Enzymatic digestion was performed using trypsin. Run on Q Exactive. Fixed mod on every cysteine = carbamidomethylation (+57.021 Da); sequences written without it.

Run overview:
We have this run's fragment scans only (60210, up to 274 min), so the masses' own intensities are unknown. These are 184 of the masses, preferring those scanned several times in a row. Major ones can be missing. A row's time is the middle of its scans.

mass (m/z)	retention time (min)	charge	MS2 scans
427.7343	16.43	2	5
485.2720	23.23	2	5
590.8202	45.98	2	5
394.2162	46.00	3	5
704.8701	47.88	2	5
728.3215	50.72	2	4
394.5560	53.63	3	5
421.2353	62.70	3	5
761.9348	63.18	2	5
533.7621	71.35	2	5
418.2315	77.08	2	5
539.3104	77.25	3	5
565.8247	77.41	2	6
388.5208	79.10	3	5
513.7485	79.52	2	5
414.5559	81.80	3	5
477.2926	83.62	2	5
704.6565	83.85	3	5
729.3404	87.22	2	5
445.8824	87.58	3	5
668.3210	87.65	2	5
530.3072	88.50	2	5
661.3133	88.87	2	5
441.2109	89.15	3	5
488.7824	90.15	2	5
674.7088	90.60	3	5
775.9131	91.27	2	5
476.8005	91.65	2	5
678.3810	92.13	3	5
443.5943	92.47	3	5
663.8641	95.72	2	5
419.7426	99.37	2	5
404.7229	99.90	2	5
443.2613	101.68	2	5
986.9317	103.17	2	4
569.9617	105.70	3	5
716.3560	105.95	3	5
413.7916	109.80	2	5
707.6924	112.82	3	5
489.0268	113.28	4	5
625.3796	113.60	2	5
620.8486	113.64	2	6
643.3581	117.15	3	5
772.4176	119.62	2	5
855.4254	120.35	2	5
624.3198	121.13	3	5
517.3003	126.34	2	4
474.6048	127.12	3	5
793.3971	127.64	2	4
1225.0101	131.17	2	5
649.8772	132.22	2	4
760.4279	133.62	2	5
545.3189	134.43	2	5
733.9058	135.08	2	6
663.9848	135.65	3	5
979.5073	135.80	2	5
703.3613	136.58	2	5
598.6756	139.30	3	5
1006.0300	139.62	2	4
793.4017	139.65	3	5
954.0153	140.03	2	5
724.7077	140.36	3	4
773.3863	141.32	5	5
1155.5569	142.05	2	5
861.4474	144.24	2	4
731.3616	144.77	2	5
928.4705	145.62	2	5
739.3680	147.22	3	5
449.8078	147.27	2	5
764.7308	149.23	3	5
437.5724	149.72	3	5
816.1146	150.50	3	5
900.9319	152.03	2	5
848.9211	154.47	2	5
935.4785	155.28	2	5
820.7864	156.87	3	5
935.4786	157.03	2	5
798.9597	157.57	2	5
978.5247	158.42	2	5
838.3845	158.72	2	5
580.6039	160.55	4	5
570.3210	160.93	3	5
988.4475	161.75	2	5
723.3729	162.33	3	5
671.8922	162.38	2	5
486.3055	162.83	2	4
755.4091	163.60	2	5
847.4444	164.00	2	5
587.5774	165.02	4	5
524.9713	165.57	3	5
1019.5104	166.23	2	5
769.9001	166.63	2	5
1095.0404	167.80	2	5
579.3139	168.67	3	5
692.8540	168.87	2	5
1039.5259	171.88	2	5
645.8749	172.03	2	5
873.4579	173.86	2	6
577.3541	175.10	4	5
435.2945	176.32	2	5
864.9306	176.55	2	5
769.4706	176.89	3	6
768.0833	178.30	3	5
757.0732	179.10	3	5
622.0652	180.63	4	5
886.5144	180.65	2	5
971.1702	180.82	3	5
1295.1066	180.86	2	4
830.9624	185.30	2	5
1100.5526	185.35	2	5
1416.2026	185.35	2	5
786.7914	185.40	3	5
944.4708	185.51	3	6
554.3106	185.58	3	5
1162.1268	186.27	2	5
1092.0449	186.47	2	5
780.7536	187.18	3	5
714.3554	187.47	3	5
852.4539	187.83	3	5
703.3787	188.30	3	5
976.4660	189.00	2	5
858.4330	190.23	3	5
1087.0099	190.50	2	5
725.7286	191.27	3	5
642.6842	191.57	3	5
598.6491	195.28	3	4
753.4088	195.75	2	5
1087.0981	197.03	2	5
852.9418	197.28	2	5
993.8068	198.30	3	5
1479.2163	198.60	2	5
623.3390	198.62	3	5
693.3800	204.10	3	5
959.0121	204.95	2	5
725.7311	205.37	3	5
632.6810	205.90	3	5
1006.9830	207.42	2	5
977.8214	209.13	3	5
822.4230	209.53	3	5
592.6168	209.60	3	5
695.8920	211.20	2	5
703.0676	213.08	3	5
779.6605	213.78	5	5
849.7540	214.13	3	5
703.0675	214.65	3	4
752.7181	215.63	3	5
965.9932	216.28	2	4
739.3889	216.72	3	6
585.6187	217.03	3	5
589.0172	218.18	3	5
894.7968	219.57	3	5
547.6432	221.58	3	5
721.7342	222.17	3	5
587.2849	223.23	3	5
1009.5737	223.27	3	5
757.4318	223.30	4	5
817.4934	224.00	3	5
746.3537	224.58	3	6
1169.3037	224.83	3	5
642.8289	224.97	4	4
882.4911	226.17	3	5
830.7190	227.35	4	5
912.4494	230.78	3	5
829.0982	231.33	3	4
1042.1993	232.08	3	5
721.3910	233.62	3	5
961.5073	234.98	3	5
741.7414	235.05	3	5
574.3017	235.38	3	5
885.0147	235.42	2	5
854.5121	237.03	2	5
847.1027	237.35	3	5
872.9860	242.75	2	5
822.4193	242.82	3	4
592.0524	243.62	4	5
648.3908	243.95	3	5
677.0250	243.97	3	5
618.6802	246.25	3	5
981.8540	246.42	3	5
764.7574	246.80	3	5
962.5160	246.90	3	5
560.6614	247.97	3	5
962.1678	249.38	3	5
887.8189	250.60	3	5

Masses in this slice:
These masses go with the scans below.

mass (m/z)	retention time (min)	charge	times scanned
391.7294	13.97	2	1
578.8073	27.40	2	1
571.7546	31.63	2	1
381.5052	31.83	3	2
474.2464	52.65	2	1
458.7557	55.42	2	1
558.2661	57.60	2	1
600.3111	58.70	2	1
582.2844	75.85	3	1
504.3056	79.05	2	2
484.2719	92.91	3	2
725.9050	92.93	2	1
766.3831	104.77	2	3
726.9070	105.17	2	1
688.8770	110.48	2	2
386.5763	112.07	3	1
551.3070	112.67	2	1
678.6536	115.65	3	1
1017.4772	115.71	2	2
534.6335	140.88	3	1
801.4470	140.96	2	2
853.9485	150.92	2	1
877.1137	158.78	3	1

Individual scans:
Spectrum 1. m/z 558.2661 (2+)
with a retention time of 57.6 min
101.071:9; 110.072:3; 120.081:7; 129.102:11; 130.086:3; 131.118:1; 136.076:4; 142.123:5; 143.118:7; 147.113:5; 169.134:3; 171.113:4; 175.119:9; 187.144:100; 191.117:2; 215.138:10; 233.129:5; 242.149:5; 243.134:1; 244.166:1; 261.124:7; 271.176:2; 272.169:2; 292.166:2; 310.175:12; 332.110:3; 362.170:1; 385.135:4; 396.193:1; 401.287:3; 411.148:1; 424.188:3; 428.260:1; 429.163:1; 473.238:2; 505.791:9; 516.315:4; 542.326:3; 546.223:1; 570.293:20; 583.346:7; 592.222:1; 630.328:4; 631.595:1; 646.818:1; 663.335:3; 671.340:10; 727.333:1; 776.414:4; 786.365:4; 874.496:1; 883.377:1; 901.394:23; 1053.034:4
Assignments:
m/z 147.113: y1 +K
m/z 310.175: y2 +Y
m/z 473.238: y3 +Y
m/z 570.293: y4 +P
m/z 671.340: y5 +T
m/z 786.365: y6 +D
m/z 901.394: y7 +D
m/z 215.138: b2 +TI
m/z 129.102: y1-H2O
m/z 130.086: y1-NH3
m/z 292.166: y2-H2O
m/z 883.377: y7-H2O
m/z 187.144: a2
m/z 233.129: int PY-CO
m/z 261.124: int PY
m/z 332.110: int DDT
m/z 362.170: int TPY
m/z 424.188: int PYY
m/z 429.163: int DDTP
m/z 136.076: imm. Y
Proposed peptides:
1. TIDDTPYYK (confidence 99%)

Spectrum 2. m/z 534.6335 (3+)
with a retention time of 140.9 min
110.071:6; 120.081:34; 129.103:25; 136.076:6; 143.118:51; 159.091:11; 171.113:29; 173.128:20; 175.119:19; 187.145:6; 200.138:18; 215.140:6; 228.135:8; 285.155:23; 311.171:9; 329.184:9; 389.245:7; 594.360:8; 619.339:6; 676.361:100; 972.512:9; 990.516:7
Assignments:
m/z 175.119: y1 +R
m/z 389.245: y3 +LT
m/z 619.339: y5 +TE
m/z 676.361: y6 +G
m/z 990.516: y9 +NSI
m/z 171.113: b2 +AV
m/z 285.155: b3 +N
m/z 972.512: y9-H2O
m/z 594.360: b6-H2O
m/z 143.118: a2
m/z 187.145: int IT-CO
m/z 200.138: int NI-CO
m/z 215.140: int IT
m/z 228.135: int NI
m/z 311.171: int NIT-H2O
m/z 329.184: int NIT
Proposed peptides:
1. AVNITINSIGTELTR (confidence 99%)

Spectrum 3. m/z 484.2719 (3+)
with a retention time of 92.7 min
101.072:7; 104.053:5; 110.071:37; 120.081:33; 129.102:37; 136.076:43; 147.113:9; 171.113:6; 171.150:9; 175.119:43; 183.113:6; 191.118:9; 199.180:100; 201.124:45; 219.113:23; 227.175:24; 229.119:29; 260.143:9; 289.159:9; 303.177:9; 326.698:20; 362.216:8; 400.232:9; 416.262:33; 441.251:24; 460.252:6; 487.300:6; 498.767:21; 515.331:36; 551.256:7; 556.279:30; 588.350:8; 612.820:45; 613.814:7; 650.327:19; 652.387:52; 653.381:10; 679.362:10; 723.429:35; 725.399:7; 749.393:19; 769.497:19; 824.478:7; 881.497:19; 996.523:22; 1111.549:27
Assignments:
m/z 175.119: y1 +R
m/z 303.177: y2 +Q
m/z 416.262: y3 +L
m/z 515.331: y4 +V
m/z 652.387: y5 +H
m/z 326.698: y5²⁺
m/z 723.429: y6 +A
m/z 362.216: y6²⁺
m/z 824.478: y7 +T
m/z 881.497: y8 +G
m/z 441.251: y8²⁺
m/z 996.523: y9 +D
m/z 498.767: y9²⁺
m/z 1111.549: y10 +D
m/z 556.279: y10²⁺
m/z 612.820: y11²⁺ +L
m/z 227.175: b2 +IL
m/z 199.180: a2
m/z 201.124: int LD-CO
m/z 229.119: int LD
m/z 101.072: imm. Q
m/z 110.071: imm. H
Proposed peptides:
1. ILLDDGTAHVLQR (confidence 99%)

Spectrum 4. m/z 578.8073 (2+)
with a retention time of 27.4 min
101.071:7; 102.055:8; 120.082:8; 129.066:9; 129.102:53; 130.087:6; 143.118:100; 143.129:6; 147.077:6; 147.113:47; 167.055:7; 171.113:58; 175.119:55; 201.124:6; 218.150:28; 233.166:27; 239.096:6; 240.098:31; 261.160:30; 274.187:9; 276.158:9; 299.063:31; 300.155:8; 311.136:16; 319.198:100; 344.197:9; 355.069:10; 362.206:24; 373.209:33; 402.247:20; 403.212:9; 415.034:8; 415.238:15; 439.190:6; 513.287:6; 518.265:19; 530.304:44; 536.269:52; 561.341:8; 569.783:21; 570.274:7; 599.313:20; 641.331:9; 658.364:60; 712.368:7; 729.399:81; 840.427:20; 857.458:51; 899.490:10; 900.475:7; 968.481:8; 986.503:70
Assignments:
m/z 175.119: y1 +R
m/z 274.187: y2 +V
m/z 402.247: y3 +Q
m/z 530.304: y4 +Q
m/z 658.364: y5 +Q
m/z 729.399: y6 +A
m/z 857.458: y7 +Q
m/z 986.503: y8 +E
m/z 171.113: b2 +AV
m/z 300.155: b3 +E
m/z 641.331: y5-NH3
m/z 712.368: y6-NH3
m/z 840.427: y7-NH3
m/z 968.481: y8-H2O
m/z 143.118: a2
m/z 101.071: imm. Q
m/z 102.055: imm. E
Proposed peptides:
1. AVEQAQQQVR (confidence 99%)

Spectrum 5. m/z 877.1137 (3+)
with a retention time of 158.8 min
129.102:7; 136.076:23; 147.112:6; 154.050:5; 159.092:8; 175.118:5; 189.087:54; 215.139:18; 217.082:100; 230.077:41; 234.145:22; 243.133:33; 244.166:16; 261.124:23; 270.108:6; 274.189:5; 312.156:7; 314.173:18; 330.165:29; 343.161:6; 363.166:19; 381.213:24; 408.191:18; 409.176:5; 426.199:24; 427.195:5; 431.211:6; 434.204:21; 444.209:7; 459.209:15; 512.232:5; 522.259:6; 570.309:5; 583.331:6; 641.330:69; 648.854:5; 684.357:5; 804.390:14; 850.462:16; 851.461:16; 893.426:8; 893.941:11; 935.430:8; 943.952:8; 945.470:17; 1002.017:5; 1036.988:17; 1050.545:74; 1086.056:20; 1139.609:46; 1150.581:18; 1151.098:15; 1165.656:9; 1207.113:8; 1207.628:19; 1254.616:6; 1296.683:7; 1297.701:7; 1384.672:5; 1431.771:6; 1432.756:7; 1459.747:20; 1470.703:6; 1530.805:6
Assignments: -
Proposed peptides: unassigned

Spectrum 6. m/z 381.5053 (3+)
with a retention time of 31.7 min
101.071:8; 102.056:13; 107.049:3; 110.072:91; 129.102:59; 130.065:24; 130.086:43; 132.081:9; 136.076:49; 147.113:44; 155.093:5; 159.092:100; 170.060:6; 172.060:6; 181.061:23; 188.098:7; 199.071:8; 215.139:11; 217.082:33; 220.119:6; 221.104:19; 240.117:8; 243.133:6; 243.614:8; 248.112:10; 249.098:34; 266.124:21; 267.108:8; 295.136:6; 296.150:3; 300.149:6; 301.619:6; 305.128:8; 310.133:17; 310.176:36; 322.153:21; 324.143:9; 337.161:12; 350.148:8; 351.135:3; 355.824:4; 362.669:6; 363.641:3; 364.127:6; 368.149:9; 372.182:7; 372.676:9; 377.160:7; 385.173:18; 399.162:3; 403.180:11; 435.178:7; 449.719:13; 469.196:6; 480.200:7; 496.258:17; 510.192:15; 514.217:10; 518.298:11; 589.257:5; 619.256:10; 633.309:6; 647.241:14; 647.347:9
Assignments:
m/z 147.113: y1 +K
m/z 310.176: y2 +Y
m/z 496.258: y3 +W
m/z 633.309: y4 +H
m/z 449.719: y6²⁺ +HQ
m/z 300.149: y6³⁺
m/z 510.192: b4
m/z 129.102: y1-H2O
m/z 130.086: y1-NH3
m/z 240.117: y3-NH3²⁺
m/z 372.676: y5-NH3²⁺
m/z 364.127: b3-H2O
m/z 217.082: a2
m/z 249.098: int EH-H2O
m/z 266.124: int HQ
m/z 267.108: int EH
m/z 296.150: int HW-CO
m/z 322.153: int WY-CO
m/z 324.143: int HW
m/z 350.148: int WY
m/z 403.180: int HQH
m/z 101.071: imm. Q
m/z 102.056: imm. E
m/z 110.072: imm. H
m/z 136.076: imm. Y
m/z 159.092: imm. W
Proposed peptides:
1. DEHQHWYK (confidence 99%)

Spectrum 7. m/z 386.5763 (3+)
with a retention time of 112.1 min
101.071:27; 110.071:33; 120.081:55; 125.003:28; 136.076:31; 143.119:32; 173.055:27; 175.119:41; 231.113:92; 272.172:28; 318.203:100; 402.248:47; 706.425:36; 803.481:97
Assignments:
m/z 175.119: y1 +R
m/z 272.172: y2 +P
m/z 318.203: y5²⁺ +HLL
m/z 803.481: y7 +PA
m/z 402.248: y7²⁺
m/z 101.071: a2
m/z 110.071: imm. H
Proposed peptides:
1. AGLLPAHLLPR (confidence 90%)

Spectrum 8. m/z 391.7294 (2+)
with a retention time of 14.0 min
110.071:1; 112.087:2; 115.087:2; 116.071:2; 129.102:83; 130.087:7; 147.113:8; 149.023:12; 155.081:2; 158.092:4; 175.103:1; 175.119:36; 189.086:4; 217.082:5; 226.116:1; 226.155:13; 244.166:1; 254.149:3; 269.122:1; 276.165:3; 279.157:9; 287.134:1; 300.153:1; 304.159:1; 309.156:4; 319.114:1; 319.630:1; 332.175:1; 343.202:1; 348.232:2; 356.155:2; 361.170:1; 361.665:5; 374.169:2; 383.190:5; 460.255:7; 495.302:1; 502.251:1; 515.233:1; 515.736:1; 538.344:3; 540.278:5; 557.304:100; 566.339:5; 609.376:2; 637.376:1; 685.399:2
Assignments:
m/z 175.119: y1 +R
m/z 304.159: y2 +E
m/z 460.255: y4 +GV
m/z 557.304: y5 +P
m/z 279.157: y5²⁺
m/z 685.399: y6 +K
m/z 343.202: y6²⁺
m/z 226.155: b2 +PK
m/z 158.092: y1-NH3
m/z 287.134: y2-NH3
m/z 540.278: y5-NH3
m/z 155.081: int PG
m/z 254.149: int PGV
m/z 383.190: int PGVE
m/z 112.087: imm. R-NH3
Proposed peptides:
1. PKPGVER (confidence 80%)
2. KPDVPAR (confidence 15%)

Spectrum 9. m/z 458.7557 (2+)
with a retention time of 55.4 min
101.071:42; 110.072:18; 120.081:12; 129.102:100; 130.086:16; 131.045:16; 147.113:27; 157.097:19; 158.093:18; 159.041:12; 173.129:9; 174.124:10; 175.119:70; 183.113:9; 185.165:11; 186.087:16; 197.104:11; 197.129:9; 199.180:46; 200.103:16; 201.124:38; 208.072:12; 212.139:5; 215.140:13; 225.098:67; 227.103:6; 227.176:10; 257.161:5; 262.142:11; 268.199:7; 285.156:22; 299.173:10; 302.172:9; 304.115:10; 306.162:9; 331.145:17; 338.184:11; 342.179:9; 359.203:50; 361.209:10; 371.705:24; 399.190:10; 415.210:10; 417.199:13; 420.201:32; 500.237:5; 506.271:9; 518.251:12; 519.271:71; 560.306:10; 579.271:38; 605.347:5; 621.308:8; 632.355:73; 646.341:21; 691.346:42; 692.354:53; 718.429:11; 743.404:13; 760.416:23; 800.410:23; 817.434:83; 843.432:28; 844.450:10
Assignments:
m/z 175.119: y1 +R
m/z 306.162: y2 +M
m/z 420.201: y3 +N
m/z 519.271: y4 +V
m/z 632.355: y5 +L
m/z 760.416: y6 +Q
m/z 817.434: y7 +G
m/z 157.097: b2 +VG
m/z 285.156: b3 +Q
m/z 158.093: y1-NH3
m/z 800.410: y7-NH3
m/z 129.102: a2
m/z 257.161: a3
m/z 299.173: int GQL
m/z 101.071: imm. Q
Proposed peptides:
1. VGQLVNMR (confidence 99%)

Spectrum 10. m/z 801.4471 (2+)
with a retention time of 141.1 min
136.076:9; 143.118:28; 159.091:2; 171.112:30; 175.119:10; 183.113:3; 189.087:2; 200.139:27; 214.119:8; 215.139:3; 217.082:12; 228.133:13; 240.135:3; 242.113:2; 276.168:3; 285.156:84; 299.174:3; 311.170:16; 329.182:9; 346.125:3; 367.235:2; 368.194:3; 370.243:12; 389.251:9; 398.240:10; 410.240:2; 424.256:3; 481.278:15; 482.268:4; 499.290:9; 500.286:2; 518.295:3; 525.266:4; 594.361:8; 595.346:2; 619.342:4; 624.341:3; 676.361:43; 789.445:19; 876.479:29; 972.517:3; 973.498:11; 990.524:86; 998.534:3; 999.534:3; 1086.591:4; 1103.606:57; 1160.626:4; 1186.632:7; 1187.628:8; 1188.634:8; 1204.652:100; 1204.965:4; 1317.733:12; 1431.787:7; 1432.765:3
Same neutral mass as scan 2, at another charge and at about the same time. Recurring here: that scan's b2, b3, y1, y3, y5, y6 and y9.
Assignments:
m/z 175.119: y1 +R
m/z 276.168: y2 +T
m/z 389.251: y3 +L
m/z 518.295: y4 +E
m/z 619.342: y5 +T
m/z 676.361: y6 +G
m/z 789.445: y7 +I
m/z 876.479: y8 +S
m/z 990.524: y9 +N
m/z 1103.606: y10 +I
m/z 1204.652: y11 +T
m/z 1317.733: y12 +I
m/z 1431.787: y13 +N
m/z 171.112: b2 +AV
m/z 285.156: b3 +N
m/z 398.240: b4 +I
m/z 499.290: b5 +T
m/z 500.286: y4-H2O
m/z 972.517: y9-H2O
m/z 973.498: y9-NH3
m/z 1186.632: y11-H2O
m/z 1187.628: y11-NH3
m/z 481.278: b5-H2O
m/z 594.361: b6-H2O
m/z 595.346: b6-NH3
m/z 143.118: a2
m/z 370.243: a4
m/z 200.139: int NI-CO
m/z 214.119: int VN
m/z 215.139: int IT
m/z 228.133: int NI
m/z 311.170: int NIT-H2O
m/z 329.182: int NIT
m/z 1188.634: y11-NH3 isotope
Proposed peptides:
1. AVNITINSIGTELTR (confidence 99%)

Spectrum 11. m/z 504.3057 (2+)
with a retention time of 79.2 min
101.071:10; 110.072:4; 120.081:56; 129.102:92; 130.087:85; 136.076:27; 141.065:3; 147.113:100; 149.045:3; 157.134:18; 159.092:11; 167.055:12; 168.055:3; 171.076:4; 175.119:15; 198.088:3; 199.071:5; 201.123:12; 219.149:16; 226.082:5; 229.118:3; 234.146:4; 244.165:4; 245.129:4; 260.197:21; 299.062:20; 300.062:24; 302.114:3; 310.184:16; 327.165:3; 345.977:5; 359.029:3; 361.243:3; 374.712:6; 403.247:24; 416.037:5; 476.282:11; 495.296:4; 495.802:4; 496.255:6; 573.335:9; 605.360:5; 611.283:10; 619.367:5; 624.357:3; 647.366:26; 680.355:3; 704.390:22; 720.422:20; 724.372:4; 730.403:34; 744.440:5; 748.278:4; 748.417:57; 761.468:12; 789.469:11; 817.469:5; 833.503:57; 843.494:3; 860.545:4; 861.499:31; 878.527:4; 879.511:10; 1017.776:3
Assignments:
m/z 147.113: y1 +K
m/z 260.197: y2 +L
m/z 361.243: y3 +T
m/z 605.360: y5 +PF
m/z 761.468: y6 +R
m/z 860.545: y7 +V
m/z 403.247: b3 +FVR
m/z 647.366: b5 +PF
m/z 748.417: b6 +T
m/z 374.712: b6²⁺
m/z 861.499: b7 +L
m/z 129.102: y1-H2O
m/z 130.087: y1-NH3
m/z 744.440: y6-NH3
m/z 730.403: b6-H2O
m/z 843.494: b7-H2O
m/z 219.149: a2
m/z 720.422: a6
m/z 833.503: a7
m/z 495.296: parent-H2O²⁺
m/z 245.129: int PF
m/z 120.081: imm. F
m/z 495.802: parent-H2O²⁺ isotope
Proposed peptides:
1. FVRPFTLK (confidence 99%)

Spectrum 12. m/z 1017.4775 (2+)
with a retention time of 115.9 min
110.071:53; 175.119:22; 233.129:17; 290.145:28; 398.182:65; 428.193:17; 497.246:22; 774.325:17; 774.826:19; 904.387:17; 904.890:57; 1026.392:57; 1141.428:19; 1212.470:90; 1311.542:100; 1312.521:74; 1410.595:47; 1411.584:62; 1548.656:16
Assignments:
m/z 175.119: y1 +R
m/z 290.145: y2 +D
m/z 1026.392: y8
m/z 1141.428: y9 +D
m/z 1212.470: y10 +A
m/z 1311.542: y11 +V
m/z 1410.595: y12 +V
m/z 774.325: y13²⁺ +H
m/z 904.387: y15²⁺ +PY
m/z 398.182: int PYH
m/z 497.246: int PYHV
m/z 110.071: imm. H
m/z 774.826: y13²⁺ isotope
Proposed peptides:
1. LLPYHVVADYEAEEDDR (confidence 99%)

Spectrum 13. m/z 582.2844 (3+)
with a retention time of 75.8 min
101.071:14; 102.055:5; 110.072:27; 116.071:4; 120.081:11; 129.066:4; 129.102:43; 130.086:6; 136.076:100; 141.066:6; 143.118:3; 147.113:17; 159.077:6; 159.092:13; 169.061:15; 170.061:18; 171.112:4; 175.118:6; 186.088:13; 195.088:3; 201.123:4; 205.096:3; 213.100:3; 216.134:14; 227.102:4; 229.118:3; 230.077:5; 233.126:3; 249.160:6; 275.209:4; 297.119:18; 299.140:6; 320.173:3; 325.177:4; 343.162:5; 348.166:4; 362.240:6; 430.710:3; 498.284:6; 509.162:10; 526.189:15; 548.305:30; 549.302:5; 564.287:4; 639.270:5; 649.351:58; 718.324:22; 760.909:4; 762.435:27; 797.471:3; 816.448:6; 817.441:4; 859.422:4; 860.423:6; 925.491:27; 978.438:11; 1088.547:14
Assignments:
m/z 147.113: y1 +K
m/z 275.209: y2 +K
m/z 362.240: y3 +S
m/z 548.305: y5 +GE
m/z 649.351: y6 +T
m/z 325.177: y6²⁺
m/z 762.435: y7 +I
m/z 925.491: y8 +Y
m/z 1088.547: y9 +Y
m/z 129.102: y1-H2O
m/z 130.086: y1-NH3
m/z 169.061: b2-H2O
m/z 297.119: b3-H2O
m/z 526.189: b5-H2O
m/z 639.270: b6-H2O
m/z 102.055: a1
m/z 159.077: a2
m/z 186.088: int GQ
m/z 201.123: int DI-CO
m/z 216.134: int SK
m/z 229.118: int DI
m/z 230.077: int ND
m/z 343.162: int NDI
m/z 101.071: imm. Q
m/z 136.076: imm. Y
Proposed peptides:
1. EGQNDIYYITGESKK (confidence 99%)

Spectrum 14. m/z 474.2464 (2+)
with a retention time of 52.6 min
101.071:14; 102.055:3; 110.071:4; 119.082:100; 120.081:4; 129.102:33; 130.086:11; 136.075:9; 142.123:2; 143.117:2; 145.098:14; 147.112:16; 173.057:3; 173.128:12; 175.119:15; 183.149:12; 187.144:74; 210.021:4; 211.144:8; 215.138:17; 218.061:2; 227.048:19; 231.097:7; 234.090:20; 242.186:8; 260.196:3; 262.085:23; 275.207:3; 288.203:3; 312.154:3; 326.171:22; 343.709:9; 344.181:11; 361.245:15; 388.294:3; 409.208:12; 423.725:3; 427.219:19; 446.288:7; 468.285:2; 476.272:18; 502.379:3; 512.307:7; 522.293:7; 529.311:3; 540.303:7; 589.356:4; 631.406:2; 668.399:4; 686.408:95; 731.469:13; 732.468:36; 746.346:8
Assignments:
m/z 147.112: y1 +K
m/z 260.196: y2 +L
m/z 361.245: y3 +T
m/z 476.272: y4 +D
m/z 589.356: y5 +I
m/z 686.408: y6 +P
m/z 343.709: y6²⁺
m/z 423.725: y7²⁺ +C
m/z 262.085: b2 +TC
m/z 129.102: y1-H2O
m/z 130.086: y1-NH3
m/z 242.186: y2-H2O
m/z 668.399: y6-H2O
m/z 234.090: a2
m/z 326.171: int PID
m/z 427.219: int PIDT
m/z 540.303: int PIDTL
Proposed peptides:
1. TCPIDTLK (confidence 99%)

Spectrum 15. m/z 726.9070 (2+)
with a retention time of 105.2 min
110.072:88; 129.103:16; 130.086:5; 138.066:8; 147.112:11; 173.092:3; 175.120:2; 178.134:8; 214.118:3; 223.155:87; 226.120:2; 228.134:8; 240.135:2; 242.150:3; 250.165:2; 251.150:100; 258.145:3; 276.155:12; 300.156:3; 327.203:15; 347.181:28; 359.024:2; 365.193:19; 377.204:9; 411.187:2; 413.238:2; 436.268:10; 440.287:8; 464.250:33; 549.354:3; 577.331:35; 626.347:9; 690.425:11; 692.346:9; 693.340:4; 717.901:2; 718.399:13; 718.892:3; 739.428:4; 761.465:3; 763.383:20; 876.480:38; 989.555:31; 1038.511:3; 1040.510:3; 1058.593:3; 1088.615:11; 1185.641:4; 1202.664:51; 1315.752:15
Assignments: -
Proposed peptides: no peptide assigned

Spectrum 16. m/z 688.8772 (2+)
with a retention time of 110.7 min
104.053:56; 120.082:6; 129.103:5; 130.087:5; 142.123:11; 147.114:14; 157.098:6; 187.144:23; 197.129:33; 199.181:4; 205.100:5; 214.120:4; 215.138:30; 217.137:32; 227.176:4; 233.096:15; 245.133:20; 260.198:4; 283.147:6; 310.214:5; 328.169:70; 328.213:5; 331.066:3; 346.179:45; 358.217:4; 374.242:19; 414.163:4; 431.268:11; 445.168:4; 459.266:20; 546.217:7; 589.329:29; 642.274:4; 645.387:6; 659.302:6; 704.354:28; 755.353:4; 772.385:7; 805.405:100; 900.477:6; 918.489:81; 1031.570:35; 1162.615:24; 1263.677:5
Assignments:
m/z 147.114: y1 +K
m/z 260.198: y2 +I
m/z 374.242: y3 +N
m/z 589.329: y5 +SQ
m/z 704.354: y6 +D
m/z 805.405: y7 +T
m/z 918.489: y8 +L
m/z 1031.570: y9 +L
m/z 1162.615: y10 +M
m/z 1263.677: y11 +T
m/z 215.138: b2 +LT
m/z 346.179: b3 +M
m/z 459.266: b4 +L
m/z 129.103: y1-H2O
m/z 130.087: y1-NH3
m/z 900.477: y8-H2O
m/z 197.129: b2-H2O
m/z 328.169: b3-H2O
m/z 187.144: a2
m/z 431.268: a4
m/z 199.181: int LL-CO
m/z 205.100: int TM-CO
m/z 217.137: int ML-CO
m/z 227.176: int LL
m/z 233.096: int TM
m/z 245.133: int ML
m/z 358.217: int MLL
m/z 445.168: int DSQN
m/z 104.053: imm. M
Proposed peptides:
1. LTMLLTDSQNIK (confidence 99%)

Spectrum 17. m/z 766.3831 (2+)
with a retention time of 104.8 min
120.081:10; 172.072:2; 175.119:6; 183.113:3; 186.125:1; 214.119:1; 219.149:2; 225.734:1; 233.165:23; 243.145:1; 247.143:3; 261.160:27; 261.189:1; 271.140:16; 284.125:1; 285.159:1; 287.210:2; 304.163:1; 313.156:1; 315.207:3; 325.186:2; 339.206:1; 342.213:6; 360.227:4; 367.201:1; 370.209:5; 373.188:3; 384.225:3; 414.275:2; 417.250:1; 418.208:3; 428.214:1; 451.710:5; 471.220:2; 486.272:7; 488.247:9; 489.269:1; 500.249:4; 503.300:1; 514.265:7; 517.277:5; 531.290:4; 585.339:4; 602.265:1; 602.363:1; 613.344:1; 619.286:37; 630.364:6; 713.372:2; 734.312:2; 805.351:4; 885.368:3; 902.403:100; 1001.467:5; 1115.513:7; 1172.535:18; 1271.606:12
Assignments:
m/z 175.119: y1 +R
m/z 304.163: y2 +E
m/z 488.247: y4 +PS
m/z 619.286: y5 +M
m/z 734.312: y6 +D
m/z 805.351: y7 +A
m/z 902.403: y8 +P
m/z 451.710: y8²⁺
m/z 1001.467: y9 +V
m/z 1115.513: y10 +N
m/z 1172.535: y11 +G
m/z 1271.606: y12 +V
m/z 261.160: b2 +IF
m/z 360.227: b3 +V
m/z 417.250: b4 +G
m/z 531.290: b5 +N
m/z 630.364: b6 +V
m/z 373.188: y3-H2O
m/z 471.220: y4-NH3
m/z 602.265: y5-NH3
m/z 885.368: y8-NH3
m/z 243.145: b2-H2O
m/z 342.213: b3-H2O
m/z 514.265: b5-NH3
m/z 613.344: b6-NH3
m/z 233.165: a2
m/z 503.300: a5
m/z 602.363: a6
m/z 172.072: int GN
m/z 186.125: int NV-CO
m/z 214.119: int NV
m/z 219.149: int FV-CO
m/z 247.143: int FV
m/z 271.140: int VGN
m/z 284.125: int PAD
m/z 370.209: int VGNV
m/z 418.208: int FVGN
m/z 120.081: imm. F
Proposed peptides:
1. IFVGNVPADMPSER (confidence 99%)

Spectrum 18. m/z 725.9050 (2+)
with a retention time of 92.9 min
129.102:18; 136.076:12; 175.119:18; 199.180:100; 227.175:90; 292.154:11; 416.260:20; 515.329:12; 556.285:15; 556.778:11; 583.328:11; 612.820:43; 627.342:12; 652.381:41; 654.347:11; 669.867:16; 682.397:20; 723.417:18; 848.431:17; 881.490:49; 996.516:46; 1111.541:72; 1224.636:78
The same neutral mass as scan 3, at another charge and at about the same time. Recurring here: that scan's y4, y5, y6, y8, y9, y10, y10²⁺ and y11²⁺.
Assignments:
m/z 175.119: y1 +R
m/z 416.260: y3 +LQ
m/z 515.329: y4 +V
m/z 652.381: y5 +H
m/z 723.417: y6 +A
m/z 881.490: y8 +GT
m/z 996.516: y9 +D
m/z 1111.541: y10 +D
m/z 556.285: y10²⁺
m/z 1224.636: y11 +L
m/z 612.820: y11²⁺
m/z 227.175: b2 +IL
m/z 627.342: b6
m/z 199.180: a2
Proposed peptides:
1. ILLDDGTAHVLQR (confidence 99%)

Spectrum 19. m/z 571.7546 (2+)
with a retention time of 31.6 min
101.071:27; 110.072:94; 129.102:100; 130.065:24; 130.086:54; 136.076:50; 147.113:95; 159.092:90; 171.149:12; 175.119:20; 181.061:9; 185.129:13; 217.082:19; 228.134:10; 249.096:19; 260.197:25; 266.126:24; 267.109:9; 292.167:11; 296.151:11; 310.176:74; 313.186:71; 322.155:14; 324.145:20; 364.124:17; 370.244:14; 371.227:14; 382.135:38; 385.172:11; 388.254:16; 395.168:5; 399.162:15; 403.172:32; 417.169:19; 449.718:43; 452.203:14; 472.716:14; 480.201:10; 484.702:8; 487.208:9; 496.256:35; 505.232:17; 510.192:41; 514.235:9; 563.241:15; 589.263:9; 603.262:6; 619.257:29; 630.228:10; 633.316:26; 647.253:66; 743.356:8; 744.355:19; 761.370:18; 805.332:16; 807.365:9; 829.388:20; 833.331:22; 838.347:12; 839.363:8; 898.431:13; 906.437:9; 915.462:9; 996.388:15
Same neutral mass as scan 6, in a different charge state and at about the same time. Shared peaks include that scan's b4, y1, y2, y3, y4 and y6²⁺.
Assignments:
m/z 147.113: y1 +K
m/z 310.176: y2 +Y
m/z 496.256: y3 +W
m/z 633.316: y4 +H
m/z 761.370: y5 +Q
m/z 898.431: y6 +H
m/z 449.718: y6²⁺
m/z 514.235: y7²⁺ +E
m/z 382.135: b3 +DEH
m/z 510.192: b4 +Q
m/z 647.253: b5 +H
m/z 833.331: b6 +W
m/z 417.169: b6²⁺
m/z 996.388: b7 +Y
m/z 129.102: y1-H2O
m/z 130.086: y1-NH3
m/z 292.167: y2-H2O
m/z 505.232: y7-H2O²⁺
m/z 364.124: b3-H2O
m/z 630.228: b5-NH3
m/z 217.082: a2
m/z 619.257: a5
m/z 805.332: a6
m/z 563.241: parent-NH3²⁺
m/z 249.096: int EH-H2O
m/z 266.126: int HQ
m/z 267.109: int EH
m/z 296.151: int HW-CO
m/z 324.145: int HW
m/z 395.168: int EHQ
m/z 452.203: int QHW
m/z 487.208: int HWY
m/z 589.263: int HQHW
m/z 101.071: imm. Q
m/z 110.072: imm. H
m/z 136.076: imm. Y
m/z 159.092: imm. W
Proposed peptides:
1. DEHQHWYK (confidence 99%)

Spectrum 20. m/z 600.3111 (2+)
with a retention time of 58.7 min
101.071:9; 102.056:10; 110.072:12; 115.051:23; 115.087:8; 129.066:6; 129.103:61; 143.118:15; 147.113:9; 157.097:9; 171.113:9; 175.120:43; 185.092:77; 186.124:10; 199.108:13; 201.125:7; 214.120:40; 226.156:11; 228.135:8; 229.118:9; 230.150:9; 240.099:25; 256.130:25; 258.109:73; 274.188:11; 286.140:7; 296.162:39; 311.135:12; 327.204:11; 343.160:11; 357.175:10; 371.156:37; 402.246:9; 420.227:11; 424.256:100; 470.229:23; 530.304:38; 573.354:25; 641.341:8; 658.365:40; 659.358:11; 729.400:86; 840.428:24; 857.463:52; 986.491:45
Relative to scan 4, the neutral mass is about 43.01 Da heavier. Shared peaks include scan 4's y1, y2, y3, y4, y5, y6, y7 and y8. Moved by the same mass: scan 4's b2 to 214.120, b3 to 343.160.
Assignments:
m/z 175.120: y1 +R
m/z 274.188: y2 +V
m/z 402.246: y3 +Q
m/z 530.304: y4 +Q
m/z 658.365: y5 +Q
m/z 729.400: y6 +A
m/z 857.463: y7 +Q
m/z 986.491: y8 +E
m/z 115.051: b1 +[Carbamyl]-A
m/z 214.120: b2 +V
m/z 343.160: b3 +E
m/z 641.341: y5-NH3
m/z 840.428: y7-NH3
m/z 186.124: a2
m/z 357.175: int VEQ
m/z 101.071: imm. Q
m/z 102.056: imm. E
Proposed peptides:
1. [Carbamyl]-AVEQAQQQVR (confidence 85%)

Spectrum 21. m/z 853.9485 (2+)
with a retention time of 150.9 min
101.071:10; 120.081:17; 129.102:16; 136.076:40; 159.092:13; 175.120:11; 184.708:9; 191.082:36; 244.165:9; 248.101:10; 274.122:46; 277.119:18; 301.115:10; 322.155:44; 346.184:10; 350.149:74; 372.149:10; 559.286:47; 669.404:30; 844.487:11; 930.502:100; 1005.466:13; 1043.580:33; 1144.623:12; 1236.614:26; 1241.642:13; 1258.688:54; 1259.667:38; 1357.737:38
Assignments:
m/z 175.120: y1 +R
m/z 346.184: y3 +GN
m/z 669.404: y6 +PLL
m/z 930.502: y9 +SSS
m/z 1043.580: y10 +L
m/z 1144.623: y11 +T
m/z 1258.688: y12 +N
m/z 1357.737: y13 +V
m/z 350.149: b2 +YW
m/z 1241.642: y12-NH3
m/z 322.155: a2
m/z 136.076: imm. Y
m/z 159.092: imm. W
Proposed peptides:
1. YWVNTLSSSPLLGNR (confidence 99%)

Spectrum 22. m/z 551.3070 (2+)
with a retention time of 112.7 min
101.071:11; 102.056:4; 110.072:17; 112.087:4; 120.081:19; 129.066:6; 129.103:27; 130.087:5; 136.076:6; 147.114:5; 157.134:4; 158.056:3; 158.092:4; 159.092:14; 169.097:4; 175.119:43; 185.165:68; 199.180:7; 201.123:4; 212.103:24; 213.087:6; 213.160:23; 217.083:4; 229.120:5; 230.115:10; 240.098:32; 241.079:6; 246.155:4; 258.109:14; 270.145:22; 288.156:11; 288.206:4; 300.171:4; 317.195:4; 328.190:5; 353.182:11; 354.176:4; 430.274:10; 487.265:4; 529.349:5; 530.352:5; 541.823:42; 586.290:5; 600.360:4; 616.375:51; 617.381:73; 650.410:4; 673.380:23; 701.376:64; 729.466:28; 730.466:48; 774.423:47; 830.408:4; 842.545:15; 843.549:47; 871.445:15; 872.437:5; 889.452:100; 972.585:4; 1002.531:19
Assignments:
m/z 175.119: y1 +R
m/z 246.155: y2 +A
m/z 317.195: y3 +A
m/z 430.274: y4 +L
m/z 673.380: y6 +GW
m/z 774.423: y7 +T
m/z 889.452: y8 +D
m/z 1002.531: y9 +L
m/z 213.160: b2 +VL
m/z 328.190: b3 +D
m/z 158.092: y1-NH3
m/z 300.171: y3-NH3
m/z 871.445: y8-H2O
m/z 872.437: y8-NH3
m/z 185.165: a2
m/z 112.087: imm. R-NH3
m/z 159.092: imm. W
Proposed peptides:
1. VLDTGWLAAR (confidence 99%)
Further peaks fit a co-eluting peptide: QEIISQLIR, charge 2, m/z 550.33; its peaks: b2 258.109, y4 529.349, y5 616.375, y6 729.466, y7 842.545

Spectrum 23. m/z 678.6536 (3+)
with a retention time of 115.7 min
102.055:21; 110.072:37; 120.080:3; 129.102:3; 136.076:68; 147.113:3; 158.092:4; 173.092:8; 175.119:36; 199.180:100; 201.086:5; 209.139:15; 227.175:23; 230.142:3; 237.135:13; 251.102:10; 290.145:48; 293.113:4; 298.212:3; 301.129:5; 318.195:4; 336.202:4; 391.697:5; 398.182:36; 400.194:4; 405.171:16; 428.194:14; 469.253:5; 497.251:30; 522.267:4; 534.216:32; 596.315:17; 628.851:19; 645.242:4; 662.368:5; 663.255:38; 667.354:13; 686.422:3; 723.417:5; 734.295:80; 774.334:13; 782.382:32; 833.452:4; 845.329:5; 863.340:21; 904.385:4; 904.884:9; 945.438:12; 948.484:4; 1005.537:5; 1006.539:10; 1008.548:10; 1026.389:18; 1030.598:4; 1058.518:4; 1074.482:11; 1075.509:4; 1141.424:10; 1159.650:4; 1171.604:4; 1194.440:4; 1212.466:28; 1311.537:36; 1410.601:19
The same neutral mass as scan 12, at another charge and at about the same time. Recurring here: that scan's y2, y8, y9, y10, y11, y12, y13²⁺ and y15²⁺.
Assignments:
m/z 175.119: y1 +R
m/z 290.145: y2 +D
m/z 405.171: y3 +D
m/z 534.216: y4 +E
m/z 663.255: y5 +E
m/z 734.295: y6 +A
m/z 863.340: y7 +E
m/z 1026.389: y8 +Y
m/z 1141.424: y9 +D
m/z 1212.466: y10 +A
m/z 1311.537: y11 +V
m/z 1410.601: y12 +V
m/z 774.334: y13²⁺ +H
m/z 904.385: y15²⁺ +PY
m/z 227.175: b2 +LL
m/z 723.417: b6
m/z 1008.548: b9 +VAD
m/z 1171.604: b10 +Y
m/z 158.092: y1-NH3
m/z 645.242: y5-H2O
m/z 845.329: y7-H2O
m/z 1194.440: y10-H2O
m/z 199.180: a2
m/z 173.092: int EA-CO
m/z 201.086: int EA
m/z 209.139: int HV-CO
m/z 237.135: int HV
m/z 293.113: int YE
m/z 301.129: int YH
m/z 336.202: int HVV
m/z 398.182: int PYH
m/z 497.251: int PYHV
m/z 596.315: int PYHVV
m/z 667.354: int PYHVVA
m/z 102.055: imm. E
m/z 110.072: imm. H
m/z 136.076: imm. Y
m/z 904.884: y15²⁺ isotope
Proposed peptides:
1. LLPYHVVADYEAEEDDR (confidence 99%)

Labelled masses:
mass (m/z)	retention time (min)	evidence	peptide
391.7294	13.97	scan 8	PKPGVER (uncertain)
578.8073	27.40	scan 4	AVEQAQQQVR
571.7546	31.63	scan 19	DEHQHWYK
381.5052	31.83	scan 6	DEHQHWYK
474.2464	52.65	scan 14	TCPIDTLK
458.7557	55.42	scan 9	VGQLVNMR
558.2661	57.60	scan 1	TIDDTPYYK
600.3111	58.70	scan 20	[Carbamyl]-AVEQAQQQVR
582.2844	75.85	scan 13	EGQNDIYYITGESKK
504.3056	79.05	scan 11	FVRPFTLK
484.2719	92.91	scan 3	ILLDDGTAHVLQR
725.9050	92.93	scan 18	ILLDDGTAHVLQR
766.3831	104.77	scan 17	IFVGNVPADMPSER
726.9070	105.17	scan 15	unknown
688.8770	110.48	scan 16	LTMLLTDSQNIK
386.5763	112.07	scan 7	AGLLPAHLLPR
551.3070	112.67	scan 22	VLDTGWLAAR
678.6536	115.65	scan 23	LLPYHVVADYEAEEDDR
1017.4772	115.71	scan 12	LLPYHVVADYEAEEDDR
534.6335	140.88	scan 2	AVNITINSIGTELTR
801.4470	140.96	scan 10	AVNITINSIGTELTR
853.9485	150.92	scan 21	YWVNTLSSSPLLGNR
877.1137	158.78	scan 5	unknown